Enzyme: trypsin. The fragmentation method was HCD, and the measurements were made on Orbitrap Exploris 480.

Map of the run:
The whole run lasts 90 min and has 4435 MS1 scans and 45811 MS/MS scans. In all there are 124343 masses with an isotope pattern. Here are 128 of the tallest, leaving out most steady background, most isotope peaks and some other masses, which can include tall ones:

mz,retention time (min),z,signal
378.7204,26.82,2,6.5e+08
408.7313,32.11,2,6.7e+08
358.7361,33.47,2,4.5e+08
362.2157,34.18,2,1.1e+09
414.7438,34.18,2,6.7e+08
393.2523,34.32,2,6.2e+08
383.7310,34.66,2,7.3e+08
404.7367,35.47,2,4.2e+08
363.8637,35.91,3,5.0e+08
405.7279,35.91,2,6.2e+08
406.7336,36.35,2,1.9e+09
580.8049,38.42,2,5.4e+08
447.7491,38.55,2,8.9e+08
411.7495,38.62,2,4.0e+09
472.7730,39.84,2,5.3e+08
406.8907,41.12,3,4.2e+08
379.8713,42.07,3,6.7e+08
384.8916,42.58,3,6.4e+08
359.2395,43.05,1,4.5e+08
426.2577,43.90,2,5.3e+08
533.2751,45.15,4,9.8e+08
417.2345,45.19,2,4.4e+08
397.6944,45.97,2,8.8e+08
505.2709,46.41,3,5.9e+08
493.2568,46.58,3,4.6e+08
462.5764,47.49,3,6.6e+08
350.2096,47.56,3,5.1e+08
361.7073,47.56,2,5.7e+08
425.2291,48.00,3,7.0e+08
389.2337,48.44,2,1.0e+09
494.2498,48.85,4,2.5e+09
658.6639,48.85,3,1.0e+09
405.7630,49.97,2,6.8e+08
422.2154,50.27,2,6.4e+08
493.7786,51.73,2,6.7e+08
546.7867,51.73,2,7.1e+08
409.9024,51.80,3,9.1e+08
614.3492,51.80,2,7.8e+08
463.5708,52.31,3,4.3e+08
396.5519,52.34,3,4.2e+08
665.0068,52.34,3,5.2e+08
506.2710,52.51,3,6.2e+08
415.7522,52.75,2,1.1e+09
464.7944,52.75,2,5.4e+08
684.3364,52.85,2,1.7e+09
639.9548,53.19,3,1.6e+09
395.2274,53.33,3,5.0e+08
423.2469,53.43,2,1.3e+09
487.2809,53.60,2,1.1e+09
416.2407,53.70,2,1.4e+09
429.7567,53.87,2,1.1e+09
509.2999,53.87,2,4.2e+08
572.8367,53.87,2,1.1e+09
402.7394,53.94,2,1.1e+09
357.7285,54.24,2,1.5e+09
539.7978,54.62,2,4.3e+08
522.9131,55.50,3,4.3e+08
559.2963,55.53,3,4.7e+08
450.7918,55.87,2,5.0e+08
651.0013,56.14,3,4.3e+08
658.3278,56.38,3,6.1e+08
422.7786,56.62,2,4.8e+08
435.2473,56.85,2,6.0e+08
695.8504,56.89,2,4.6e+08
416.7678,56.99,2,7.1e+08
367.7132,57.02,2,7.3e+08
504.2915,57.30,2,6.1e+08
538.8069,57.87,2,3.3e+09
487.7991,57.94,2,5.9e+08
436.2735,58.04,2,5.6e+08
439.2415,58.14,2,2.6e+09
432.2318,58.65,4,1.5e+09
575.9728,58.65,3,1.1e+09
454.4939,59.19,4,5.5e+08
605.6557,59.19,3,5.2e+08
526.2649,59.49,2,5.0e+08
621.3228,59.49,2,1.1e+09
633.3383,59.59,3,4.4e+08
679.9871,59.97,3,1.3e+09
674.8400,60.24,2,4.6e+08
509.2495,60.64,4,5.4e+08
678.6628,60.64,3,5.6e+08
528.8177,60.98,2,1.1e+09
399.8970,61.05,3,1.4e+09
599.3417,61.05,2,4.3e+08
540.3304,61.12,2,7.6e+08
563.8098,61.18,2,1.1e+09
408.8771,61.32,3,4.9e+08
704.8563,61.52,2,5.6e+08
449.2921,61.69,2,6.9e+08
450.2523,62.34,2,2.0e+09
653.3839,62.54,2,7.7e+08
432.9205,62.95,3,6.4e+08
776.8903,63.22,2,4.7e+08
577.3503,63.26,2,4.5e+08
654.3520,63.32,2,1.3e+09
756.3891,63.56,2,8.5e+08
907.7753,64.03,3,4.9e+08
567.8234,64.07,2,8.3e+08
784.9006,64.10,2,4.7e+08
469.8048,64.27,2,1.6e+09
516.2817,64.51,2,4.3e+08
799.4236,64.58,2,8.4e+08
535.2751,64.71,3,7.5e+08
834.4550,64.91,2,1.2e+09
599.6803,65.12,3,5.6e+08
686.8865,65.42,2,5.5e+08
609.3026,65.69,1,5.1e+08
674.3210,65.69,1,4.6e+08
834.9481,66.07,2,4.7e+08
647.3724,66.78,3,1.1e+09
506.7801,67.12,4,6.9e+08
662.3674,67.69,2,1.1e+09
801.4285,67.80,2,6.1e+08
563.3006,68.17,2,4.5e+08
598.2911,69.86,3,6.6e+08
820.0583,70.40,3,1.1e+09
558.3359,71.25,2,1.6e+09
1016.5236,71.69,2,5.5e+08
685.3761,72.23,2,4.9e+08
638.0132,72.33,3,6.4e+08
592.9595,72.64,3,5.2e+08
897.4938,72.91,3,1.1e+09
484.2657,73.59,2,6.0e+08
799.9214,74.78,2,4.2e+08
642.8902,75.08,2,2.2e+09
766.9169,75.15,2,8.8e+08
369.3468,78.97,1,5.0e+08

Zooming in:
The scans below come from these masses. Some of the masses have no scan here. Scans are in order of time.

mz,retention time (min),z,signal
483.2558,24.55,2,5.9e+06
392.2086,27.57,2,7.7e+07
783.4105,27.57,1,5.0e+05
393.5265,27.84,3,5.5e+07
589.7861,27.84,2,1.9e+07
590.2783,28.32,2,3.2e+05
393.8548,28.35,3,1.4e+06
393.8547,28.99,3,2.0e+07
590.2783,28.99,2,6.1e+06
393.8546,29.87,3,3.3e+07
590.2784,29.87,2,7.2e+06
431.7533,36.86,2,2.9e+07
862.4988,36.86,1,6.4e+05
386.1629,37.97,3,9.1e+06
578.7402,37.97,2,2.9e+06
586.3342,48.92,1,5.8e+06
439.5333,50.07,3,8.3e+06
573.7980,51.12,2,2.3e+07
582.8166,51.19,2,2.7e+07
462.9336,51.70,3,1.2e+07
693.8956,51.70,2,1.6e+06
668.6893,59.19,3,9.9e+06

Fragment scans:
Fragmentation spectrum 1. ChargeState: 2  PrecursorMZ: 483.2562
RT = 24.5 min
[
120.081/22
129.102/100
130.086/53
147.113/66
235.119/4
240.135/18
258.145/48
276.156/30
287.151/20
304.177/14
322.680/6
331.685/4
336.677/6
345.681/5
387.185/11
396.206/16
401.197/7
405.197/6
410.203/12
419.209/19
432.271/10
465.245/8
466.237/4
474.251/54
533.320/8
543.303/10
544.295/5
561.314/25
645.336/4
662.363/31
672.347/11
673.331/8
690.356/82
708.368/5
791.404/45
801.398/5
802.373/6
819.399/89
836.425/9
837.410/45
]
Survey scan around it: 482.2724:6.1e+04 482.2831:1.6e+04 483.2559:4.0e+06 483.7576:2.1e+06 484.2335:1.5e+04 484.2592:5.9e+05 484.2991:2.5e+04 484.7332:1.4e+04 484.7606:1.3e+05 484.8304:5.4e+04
Best candidate: FRKEEEK
Probability correct: 99%
Alternatives: none close
Assigned peaks: immonium F = 120.081, y1-H2O = 129.102, y1-NH3 = 130.086, y1 = 147.113, y2-H2O = 258.145, y2 = 276.156, b2-NH3 = 287.151, b2 = 304.177, b5-H2O++ = 336.677, b5++ = 345.681, y3-H2O = 387.185, b6-H2O++ = 401.197, y3 = 405.197, b6++ = 410.203, b3 = 432.271, precursor-H2O++ = 474.251, a4 = 533.320, b4-H2O = 543.303, b4 = 561.314, a5 = 662.363, b5-H2O = 672.347, b5-NH3 = 673.331, b5 = 690.356, a6 = 791.404, b6-NH3 = 802.373, b6 = 819.399

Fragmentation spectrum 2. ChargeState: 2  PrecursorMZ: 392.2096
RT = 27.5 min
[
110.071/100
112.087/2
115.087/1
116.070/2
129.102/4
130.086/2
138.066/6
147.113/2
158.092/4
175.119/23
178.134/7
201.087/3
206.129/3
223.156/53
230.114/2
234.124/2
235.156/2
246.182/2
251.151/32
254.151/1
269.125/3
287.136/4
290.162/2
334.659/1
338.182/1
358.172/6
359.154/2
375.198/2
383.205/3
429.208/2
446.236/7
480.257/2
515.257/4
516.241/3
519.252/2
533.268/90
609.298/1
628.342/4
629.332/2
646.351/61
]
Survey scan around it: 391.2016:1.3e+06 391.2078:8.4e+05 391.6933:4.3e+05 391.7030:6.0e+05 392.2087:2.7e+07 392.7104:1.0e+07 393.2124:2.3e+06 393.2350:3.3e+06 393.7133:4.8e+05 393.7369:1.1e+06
Best candidate: HLSAAER
Probability correct: 99%
Alternatives: none close
Assigned peaks: immonium H = 110.071, immonium R-NH3 = 112.087, y1-NH3 = 158.092, y1 = 175.119, AE internal = 201.087, a2 = 223.156, SAA internal = 230.114, b2 = 251.151, y2-NH3 = 287.136, b3 = 338.182, y3-NH3 = 358.172, SAAE internal = 359.154, y3 = 375.198, precursor-H2O++ = 383.205, y4-NH3 = 429.208, y4 = 446.236, b5 = 480.257, y5-H2O = 515.257, y5-NH3 = 516.241, y5 = 533.268, b6 = 609.298, y6-H2O = 628.342, y6 = 646.351

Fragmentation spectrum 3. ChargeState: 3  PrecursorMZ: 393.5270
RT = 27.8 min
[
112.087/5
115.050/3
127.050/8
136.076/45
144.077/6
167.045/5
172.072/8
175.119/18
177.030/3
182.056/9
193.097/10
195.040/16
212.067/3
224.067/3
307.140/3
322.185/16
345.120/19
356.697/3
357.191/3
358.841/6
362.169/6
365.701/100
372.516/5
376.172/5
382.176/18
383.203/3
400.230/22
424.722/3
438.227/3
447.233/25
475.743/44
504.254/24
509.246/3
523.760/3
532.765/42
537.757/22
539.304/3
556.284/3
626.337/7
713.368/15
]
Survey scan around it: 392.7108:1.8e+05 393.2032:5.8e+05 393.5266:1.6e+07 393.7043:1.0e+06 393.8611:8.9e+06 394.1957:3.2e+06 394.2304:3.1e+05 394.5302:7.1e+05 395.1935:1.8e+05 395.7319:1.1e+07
Best candidate: NGGGYSSRPQR
Probability correct: 99%
Alternatives: none close
Assigned peaks: immonium R-NH3 = 112.087, GG internal = 115.050, immonium Y = 136.076, a2 = 144.077, b2 = 172.072, y1 = 175.119, b3-NH3 = 212.067, y5++ = 322.185, y6-H2O++ = 356.697, y6-NH3++ = 357.191, y6++ = 365.701, y3-NH3 = 383.203, y3 = 400.230, y7-H2O++ = 438.227, y7++ = 447.233, y8++ = 475.743, y9++ = 504.254, y10-H2O++ = 523.760, y10++ = 532.765, y4-NH3 = 539.304, y5-NH3 = 626.337, y6-NH3 = 713.368

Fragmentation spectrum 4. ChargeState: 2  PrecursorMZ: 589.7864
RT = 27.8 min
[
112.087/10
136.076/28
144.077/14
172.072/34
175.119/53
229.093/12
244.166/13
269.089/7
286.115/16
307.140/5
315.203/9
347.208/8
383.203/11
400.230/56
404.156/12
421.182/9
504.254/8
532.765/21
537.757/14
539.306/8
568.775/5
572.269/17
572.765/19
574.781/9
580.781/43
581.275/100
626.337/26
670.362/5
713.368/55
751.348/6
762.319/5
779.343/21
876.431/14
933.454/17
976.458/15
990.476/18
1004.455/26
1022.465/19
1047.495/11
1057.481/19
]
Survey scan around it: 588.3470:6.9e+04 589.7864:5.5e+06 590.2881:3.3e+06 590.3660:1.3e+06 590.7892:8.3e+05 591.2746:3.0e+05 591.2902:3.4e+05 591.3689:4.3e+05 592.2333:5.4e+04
The same neutral mass as scan 3, at another charge and at about the same time. Shared peaks include that scan's b2, y1, y3, y9++ and y10++.
Best candidate: NGGGYSSRPQR
Probability correct: 99%
Alternatives: none close
Assigned peaks: immonium R-NH3 = 112.087, immonium Y = 136.076, a2 = 144.077, b2 = 172.072, y1 = 175.119, b3 = 229.093, b4-NH3 = 269.089, b4 = 286.115, y3-NH3 = 383.203, y3 = 400.230, y9++ = 504.254, y10++ = 532.765, y4-NH3 = 539.306, precursor-H2O++ = 580.781, precursor-NH3++ = 581.275, y5-NH3 = 626.337, y6-NH3 = 713.368, a8 = 751.348, b8-NH3 = 762.319, b8 = 779.343, y7-NH3 = 876.431, y8-NH3 = 933.454, a10 = 976.458, y9-NH3 = 990.476, b10 = 1004.455, y10-NH3 = 1047.495

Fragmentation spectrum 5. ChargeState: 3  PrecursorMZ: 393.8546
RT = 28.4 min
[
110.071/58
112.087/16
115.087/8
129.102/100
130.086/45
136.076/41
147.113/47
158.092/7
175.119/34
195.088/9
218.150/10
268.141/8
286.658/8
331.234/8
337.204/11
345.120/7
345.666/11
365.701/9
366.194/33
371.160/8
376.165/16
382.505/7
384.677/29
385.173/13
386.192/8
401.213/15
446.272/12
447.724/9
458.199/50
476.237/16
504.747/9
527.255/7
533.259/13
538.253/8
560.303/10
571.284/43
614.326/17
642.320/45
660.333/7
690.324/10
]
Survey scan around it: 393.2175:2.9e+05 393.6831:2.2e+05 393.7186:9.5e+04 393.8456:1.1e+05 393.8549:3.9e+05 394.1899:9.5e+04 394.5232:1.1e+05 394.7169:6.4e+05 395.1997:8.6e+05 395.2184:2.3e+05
Relative to scan 3, the neutral mass is about 0.98 Da heavier. Shared peaks include scan 3's y1. Shifted by that mass, divided by the ion's charge: that scan's y3 to 401.213, y6++ to 366.194, y7++ to 447.724, y8++ to 476.237, y9++ to 504.747.
Best candidate: NGGGYSSRPQ[+0.9840]R
Probability correct: 98%
Alternatives: none close
Assigned peaks: immonium R-NH3 = 112.087, immonium Y = 136.076, y1-NH3 = 158.092, y1 = 175.119, y6++ = 366.194, y3 = 401.213, y7++ = 447.724, y8++ = 476.237, y9++ = 504.747, y10++ = 533.259

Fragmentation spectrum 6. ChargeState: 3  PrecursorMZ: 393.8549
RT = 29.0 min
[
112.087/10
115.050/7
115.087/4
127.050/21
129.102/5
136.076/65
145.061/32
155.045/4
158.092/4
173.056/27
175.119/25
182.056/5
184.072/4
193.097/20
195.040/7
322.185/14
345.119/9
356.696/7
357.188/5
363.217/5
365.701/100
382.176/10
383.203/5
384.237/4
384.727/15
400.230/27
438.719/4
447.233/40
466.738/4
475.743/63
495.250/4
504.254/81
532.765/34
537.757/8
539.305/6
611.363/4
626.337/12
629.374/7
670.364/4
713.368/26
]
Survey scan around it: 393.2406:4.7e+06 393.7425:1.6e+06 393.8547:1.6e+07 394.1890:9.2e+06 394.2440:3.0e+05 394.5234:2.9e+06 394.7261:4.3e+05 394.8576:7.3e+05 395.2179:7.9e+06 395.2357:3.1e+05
Compared with scan 3, this peptide measures about 0.98 Da heavier. Shared peaks include that scan's y1, y3, y5++, y6++, y7++, y8++, y9++ and y10++. Moved by the same mass: scan 3's b2 to 173.056.
Best candidate: N[+0.9840]GGGYSSRPQR
Probability correct: 99%
Alternatives: none close
Assigned peaks: immonium R-NH3 = 112.087, GG internal = 115.050, immonium Y = 136.076, a2 = 145.061, b2-H2O = 155.045, y1-NH3 = 158.092, b2 = 173.056, y1 = 175.119, y5++ = 322.185, y6-H2O++ = 356.696, y6-NH3++ = 357.188, y6++ = 365.701, y3-NH3 = 383.203, y3 = 400.230, y7-NH3++ = 438.719, y7++ = 447.233, y8-H2O++ = 466.738, y8++ = 475.743, y9-H2O++ = 495.250, y9++ = 504.254, y10++ = 532.765, y4-NH3 = 539.305, y5-NH3 = 626.337, y6-NH3 = 713.368

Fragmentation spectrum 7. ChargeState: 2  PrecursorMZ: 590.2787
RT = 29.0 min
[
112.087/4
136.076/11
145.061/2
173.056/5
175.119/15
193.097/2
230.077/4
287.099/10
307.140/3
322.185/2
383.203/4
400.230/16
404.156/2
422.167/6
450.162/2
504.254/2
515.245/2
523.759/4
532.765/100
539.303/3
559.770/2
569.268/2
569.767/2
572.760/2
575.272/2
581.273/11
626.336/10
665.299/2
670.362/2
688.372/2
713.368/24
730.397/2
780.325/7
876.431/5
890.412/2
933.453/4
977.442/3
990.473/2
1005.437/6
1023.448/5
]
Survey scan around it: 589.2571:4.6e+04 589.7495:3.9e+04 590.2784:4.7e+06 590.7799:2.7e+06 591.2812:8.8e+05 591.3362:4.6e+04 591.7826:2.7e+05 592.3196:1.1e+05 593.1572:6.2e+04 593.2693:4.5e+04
Same neutral mass as scan 6, at another charge and at about the same time. Shared peaks include scan 6's b2, y1, y3, y5++, y9++ and y10++.
Best candidate: N[+0.9840]GGGYSSRPQR
Probability correct: 99%
Alternatives: none close
Assigned peaks: immonium R-NH3 = 112.087, immonium Y = 136.076, a2 = 145.061, b2 = 173.056, y1 = 175.119, b3 = 230.077, b4 = 287.099, y5++ = 322.185, y3-NH3 = 383.203, y3 = 400.230, a5 = 422.167, b5 = 450.162, y9++ = 504.254, y10-H2O++ = 523.759, y10++ = 532.765, y4-NH3 = 539.303, precursor-H2O++ = 581.273, y5-NH3 = 626.336, y6-NH3 = 713.368, y6 = 730.397, b8 = 780.325, y7-NH3 = 876.431, y8-NH3 = 933.453, a10 = 977.442, y9-NH3 = 990.473, b10 = 1005.437

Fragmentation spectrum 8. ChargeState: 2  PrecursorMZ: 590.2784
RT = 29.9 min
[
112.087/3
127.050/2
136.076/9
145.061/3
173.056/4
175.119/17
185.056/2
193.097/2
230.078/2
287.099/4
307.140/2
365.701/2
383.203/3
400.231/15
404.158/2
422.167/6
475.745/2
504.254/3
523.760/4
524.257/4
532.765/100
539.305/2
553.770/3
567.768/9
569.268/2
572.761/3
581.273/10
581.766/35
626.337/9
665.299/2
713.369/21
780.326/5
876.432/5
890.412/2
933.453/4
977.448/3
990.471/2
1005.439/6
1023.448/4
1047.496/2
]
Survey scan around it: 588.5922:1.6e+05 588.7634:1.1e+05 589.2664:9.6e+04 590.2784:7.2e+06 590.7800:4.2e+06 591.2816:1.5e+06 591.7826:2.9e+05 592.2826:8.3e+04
Same precursor as scan 7. The peaks in common include that scan's b3, b4, b8, b10, y1, y3, y9++ and y10++.
Best candidate: N[+0.9840]GGGYSSRPQR
Probability correct: 99%
Alternatives: none close
Assigned peaks: immonium R-NH3 = 112.087, immonium Y = 136.076, a2 = 145.061, b2 = 173.056, y1 = 175.119, b3 = 230.078, b4 = 287.099, y6++ = 365.701, y3-NH3 = 383.203, y3 = 400.231, y8++ = 475.745, y9++ = 504.254, y10-H2O++ = 523.760, y10-NH3++ = 524.257, y10++ = 532.765, y4-NH3 = 539.305, precursor-H2O++ = 581.273, precursor-NH3++ = 581.766, y5-NH3 = 626.337, y6-NH3 = 713.369, b8 = 780.326, y7-NH3 = 876.432, y8-NH3 = 933.453, a10 = 977.448, y9-NH3 = 990.471, b10 = 1005.439, y10-NH3 = 1047.496

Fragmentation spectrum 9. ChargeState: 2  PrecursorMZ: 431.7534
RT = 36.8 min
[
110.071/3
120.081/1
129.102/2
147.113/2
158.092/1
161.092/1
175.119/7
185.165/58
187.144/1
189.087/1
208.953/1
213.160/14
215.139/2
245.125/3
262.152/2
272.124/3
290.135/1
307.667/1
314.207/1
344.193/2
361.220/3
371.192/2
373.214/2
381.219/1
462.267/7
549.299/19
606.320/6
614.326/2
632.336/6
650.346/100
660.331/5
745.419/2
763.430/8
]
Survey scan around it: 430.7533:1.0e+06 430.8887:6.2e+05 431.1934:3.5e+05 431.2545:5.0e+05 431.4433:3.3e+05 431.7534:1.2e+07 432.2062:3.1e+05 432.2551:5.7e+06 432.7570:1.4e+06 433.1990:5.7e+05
Best candidate: VITSTVSR
Probability correct: 99%
Alternatives: none close
Assigned peaks: y1-NH3 = 158.092, TS-CO internal = 161.092, y1 = 175.119, a2 = 185.165, IT-CO internal = 187.144, TS internal = 189.087, b2 = 213.160, IT internal = 215.139, y2-NH3 = 245.125, y2 = 262.152, TST-H2O internal = 272.124, TST internal = 290.135, b3 = 314.207, y3-NH3 = 344.193, y3 = 361.220, y7-H2O++ = 373.214, y4 = 462.267, y5 = 549.299, y6-H2O = 632.336, y6 = 650.346, y7-H2O = 745.419, y7 = 763.430

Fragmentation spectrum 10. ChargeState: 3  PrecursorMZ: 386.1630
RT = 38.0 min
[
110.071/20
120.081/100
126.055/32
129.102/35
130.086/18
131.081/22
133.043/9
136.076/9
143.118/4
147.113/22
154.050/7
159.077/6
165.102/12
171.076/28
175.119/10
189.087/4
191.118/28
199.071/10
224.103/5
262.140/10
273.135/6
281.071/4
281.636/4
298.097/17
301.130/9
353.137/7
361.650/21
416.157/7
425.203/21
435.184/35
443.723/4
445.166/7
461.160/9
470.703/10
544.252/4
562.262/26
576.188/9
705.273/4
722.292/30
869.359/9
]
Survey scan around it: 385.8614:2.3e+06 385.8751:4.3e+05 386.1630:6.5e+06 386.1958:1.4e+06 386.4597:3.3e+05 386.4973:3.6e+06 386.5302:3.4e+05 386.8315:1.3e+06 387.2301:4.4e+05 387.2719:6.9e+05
Best candidate: ESAFC[+57.0215]HYDK
Probability correct: 99%
Alternatives: none close
Assigned peaks: immonium H = 110.071, immonium F = 120.081, y1-H2O = 129.102, y1-NH3 = 130.086, SA-CO internal = 131.081, immonium C(cam) = 133.043, immonium Y = 136.076, y1 = 147.113, SA internal = 159.077, a2 = 189.087, b2-H2O = 199.071, y2 = 262.140, HY-CO internal = 273.135, y4++ = 281.636, C[+57.0215]H internal = 298.097, HY internal = 301.130, y5-NH3++ = 353.137, y5++ = 361.650, HYD internal = 416.157, y3 = 425.203, b4 = 435.184, FC[+57.0215]H internal = 445.166, C[+57.0215]HY internal = 461.160, y7++ = 470.703, y4-H2O = 544.252, y4 = 562.262, C[+57.0215]HYD internal = 576.188, y5-NH3 = 705.273, y5 = 722.292, y6 = 869.359

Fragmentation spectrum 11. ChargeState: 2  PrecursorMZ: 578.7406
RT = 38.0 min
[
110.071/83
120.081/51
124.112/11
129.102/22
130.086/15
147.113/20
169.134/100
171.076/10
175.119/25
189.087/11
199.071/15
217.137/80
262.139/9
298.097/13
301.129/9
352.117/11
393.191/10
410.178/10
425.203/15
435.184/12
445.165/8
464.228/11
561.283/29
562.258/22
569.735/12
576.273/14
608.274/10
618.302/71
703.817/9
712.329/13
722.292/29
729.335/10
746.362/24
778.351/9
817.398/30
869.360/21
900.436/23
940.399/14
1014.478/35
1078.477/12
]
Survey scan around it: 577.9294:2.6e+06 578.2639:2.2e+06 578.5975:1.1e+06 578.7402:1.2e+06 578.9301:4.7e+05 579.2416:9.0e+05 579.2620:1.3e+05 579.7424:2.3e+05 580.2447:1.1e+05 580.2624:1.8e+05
Same neutral mass as scan 10, at another charge and at about the same time. Shared peaks include that scan's b4, y1, y2, y3, y4, y5 and y6.
Best candidate: ESAFC[+57.0215]HYDK
Probability correct: 99%
Alternatives: none close
Assigned peaks: immonium H = 110.071, immonium F = 120.081, y1-H2O = 129.102, y1-NH3 = 130.086, y1 = 147.113, a2 = 189.087, b2-H2O = 199.071, y2 = 262.139, y3 = 425.203, b4 = 435.184, FC[+57.0215]H internal = 445.165, y4 = 562.258, precursor-H2O++ = 569.735, y5 = 722.292, y6 = 869.360, y7 = 940.399

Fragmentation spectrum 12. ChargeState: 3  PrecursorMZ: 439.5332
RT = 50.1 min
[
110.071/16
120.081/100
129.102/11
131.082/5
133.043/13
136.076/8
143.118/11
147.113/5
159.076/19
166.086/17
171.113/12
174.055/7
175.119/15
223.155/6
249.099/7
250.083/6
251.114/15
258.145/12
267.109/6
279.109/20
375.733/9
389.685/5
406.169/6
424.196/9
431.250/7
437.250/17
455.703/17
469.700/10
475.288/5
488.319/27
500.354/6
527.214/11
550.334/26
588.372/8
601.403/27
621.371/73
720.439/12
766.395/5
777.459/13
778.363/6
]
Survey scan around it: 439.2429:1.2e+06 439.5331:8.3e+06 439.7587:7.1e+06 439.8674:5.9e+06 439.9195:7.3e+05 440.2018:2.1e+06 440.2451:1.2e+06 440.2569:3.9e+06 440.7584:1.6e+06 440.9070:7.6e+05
Best candidate: VAEHFGHC[+57.0215]VNF
Probability correct: 65%
Alternatives: something unlisted - 35%
Assigned peaks: immonium H = 110.071, immonium F = 120.081, immonium C(cam) = 133.043, a2 = 143.118, y1 = 166.086, b2 = 171.113, b7++ = 389.685, b8++ = 469.700, b7 = 778.363

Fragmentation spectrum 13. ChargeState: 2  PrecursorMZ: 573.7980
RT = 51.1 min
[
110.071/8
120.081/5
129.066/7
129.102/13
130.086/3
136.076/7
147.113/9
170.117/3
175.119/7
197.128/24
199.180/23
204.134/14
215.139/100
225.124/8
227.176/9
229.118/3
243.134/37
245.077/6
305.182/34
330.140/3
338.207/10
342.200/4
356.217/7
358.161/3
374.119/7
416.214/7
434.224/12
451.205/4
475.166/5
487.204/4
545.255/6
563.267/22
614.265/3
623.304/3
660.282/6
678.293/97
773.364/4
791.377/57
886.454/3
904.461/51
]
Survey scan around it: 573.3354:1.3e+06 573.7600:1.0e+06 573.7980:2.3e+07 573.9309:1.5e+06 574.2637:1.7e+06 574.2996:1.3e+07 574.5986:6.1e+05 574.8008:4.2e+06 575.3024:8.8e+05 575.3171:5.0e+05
Best candidate: EILIDEETGK
Probability correct: 99%
Alternatives: none close
Assigned peaks: y1-H2O = 129.102, y1-NH3 = 130.086, y1 = 147.113, IL-CO internal = 199.180, y2 = 204.134, a2 = 215.139, b2-H2O = 225.124, IL internal = 227.176, ID internal = 229.118, b2 = 243.134, DE internal = 245.077, y3 = 305.182, b3-H2O = 338.207, LID internal = 342.200, b3 = 356.217, IDE internal = 358.161, DEE internal = 374.119, y4-H2O = 416.214, y4 = 434.224, DEET internal = 475.166, IDEE internal = 487.204, y5-H2O = 545.255, y5 = 563.267, y6-H2O = 660.282, y6 = 678.293, y7-H2O = 773.364, y7 = 791.377, y8-H2O = 886.454, y8 = 904.461

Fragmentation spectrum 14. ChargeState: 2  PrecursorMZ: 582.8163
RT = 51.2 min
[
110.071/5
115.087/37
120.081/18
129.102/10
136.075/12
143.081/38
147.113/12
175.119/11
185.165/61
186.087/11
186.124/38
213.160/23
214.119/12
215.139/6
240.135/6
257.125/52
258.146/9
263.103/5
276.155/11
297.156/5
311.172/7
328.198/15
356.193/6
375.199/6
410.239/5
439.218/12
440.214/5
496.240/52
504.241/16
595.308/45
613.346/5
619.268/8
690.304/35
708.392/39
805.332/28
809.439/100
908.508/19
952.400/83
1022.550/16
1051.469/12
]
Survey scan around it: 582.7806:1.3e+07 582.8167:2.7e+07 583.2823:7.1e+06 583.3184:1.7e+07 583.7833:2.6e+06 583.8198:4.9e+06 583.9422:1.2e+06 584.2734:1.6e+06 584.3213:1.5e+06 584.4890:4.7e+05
Best candidate: AANVTLVGYEK
Probability correct: 99%
Alternatives: none close
Assigned peaks: a2 = 115.087, y1-H2O = 129.102, immonium Y = 136.075, b2 = 143.081, y1 = 147.113, AN internal = 186.087, NV-CO internal = 186.124, NV internal = 214.119, TL internal = 215.139, b3 = 257.125, y2-H2O = 258.146, y2 = 276.155, a4 = 328.198, b4 = 356.193, y3 = 439.218, b5-NH3 = 440.214, y4 = 496.240, y5 = 595.308, y6 = 708.392, y7 = 809.439, y8 = 908.508, y9 = 1022.550
Probable co-eluting peptide: IVFDADEAER/2 at m/z 582.78, with y1 = 175.119, b2 = 213.160, y3 = 375.199, y4 = 504.241, y5 = 619.268, y6 = 690.304, y7 = 805.332, y8 = 952.400, y9 = 1051.469

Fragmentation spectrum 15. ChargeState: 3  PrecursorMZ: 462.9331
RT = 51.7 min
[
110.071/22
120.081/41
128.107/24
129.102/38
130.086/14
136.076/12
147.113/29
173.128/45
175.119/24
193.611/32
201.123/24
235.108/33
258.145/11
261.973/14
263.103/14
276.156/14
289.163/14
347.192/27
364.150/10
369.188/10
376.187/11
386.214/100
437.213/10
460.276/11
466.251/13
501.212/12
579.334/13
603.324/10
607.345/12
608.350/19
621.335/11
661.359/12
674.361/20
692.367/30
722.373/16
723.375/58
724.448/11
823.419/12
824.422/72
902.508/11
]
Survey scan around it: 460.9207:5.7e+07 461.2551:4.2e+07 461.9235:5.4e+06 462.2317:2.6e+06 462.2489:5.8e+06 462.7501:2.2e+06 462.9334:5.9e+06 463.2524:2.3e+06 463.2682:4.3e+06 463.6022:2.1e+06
Best candidate: EILHQAPLVPGGR
Probability correct: 99%
Alternatives: none close
Assigned peaks: immonium H = 110.071, y1 = 175.119, y4++ = 193.611, y3 = 289.163, y4-NH3 = 369.188, y4 = 386.214, b5-H2O = 603.324, b5 = 621.335, b6-H2O = 674.361, b6 = 692.367, b8 = 902.508

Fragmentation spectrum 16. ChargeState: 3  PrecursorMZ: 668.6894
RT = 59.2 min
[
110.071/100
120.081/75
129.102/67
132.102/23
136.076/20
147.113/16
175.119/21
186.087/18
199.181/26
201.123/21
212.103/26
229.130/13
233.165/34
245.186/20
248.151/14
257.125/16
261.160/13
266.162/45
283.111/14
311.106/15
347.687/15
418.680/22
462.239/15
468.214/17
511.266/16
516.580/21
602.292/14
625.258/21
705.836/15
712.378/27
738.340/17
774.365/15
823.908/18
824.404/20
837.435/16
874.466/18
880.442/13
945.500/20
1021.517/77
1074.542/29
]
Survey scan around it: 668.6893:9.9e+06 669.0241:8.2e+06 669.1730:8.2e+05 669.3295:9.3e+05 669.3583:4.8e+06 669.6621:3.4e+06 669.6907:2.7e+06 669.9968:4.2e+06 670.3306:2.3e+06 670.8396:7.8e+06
Best candidate: HKPTFTPNVDTGDHVIII
Probability correct: 90%
Alternatives: none close
Assigned peaks: immonium H = 110.071, immonium F = 120.081, y1 = 132.102, y2 = 245.186, b2-H2O = 248.151, b2 = 266.162, b6-H2O++ = 347.687, b8++ = 462.239, b13++ = 705.836, b6 = 712.378, b14++ = 774.365, b16++ = 880.442

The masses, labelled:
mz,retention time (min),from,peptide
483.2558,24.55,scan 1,FRKEEEK
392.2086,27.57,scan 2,HLSAAER
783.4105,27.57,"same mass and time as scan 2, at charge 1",HLSAAER
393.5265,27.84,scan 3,NGGGYSSRPQR
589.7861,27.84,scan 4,NGGGYSSRPQR
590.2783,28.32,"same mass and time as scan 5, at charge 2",NGGGYSSRPQ[+0.9840]R
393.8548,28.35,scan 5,NGGGYSSRPQ[+0.9840]R
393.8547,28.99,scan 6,N[+0.9840]GGGYSSRPQR
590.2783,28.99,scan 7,N[+0.9840]GGGYSSRPQR
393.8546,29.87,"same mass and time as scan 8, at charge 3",N[+0.9840]GGGYSSRPQR
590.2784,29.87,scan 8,N[+0.9840]GGGYSSRPQR
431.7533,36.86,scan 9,VITSTVSR
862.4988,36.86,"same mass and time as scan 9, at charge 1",VITSTVSR
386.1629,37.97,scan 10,ESAFC[+57.0215]HYDK
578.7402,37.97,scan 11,ESAFC[+57.0215]HYDK
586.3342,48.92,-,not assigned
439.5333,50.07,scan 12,VAEHFGHC[+57.0215]VNF (uncertain)
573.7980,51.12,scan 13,EILIDEETGK
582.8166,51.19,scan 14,AANVTLVGYEK
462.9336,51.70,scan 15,EILHQAPLVPGGR
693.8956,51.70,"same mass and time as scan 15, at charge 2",EILHQAPLVPGGR
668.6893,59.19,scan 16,HKPTFTPNVDTGDHVIII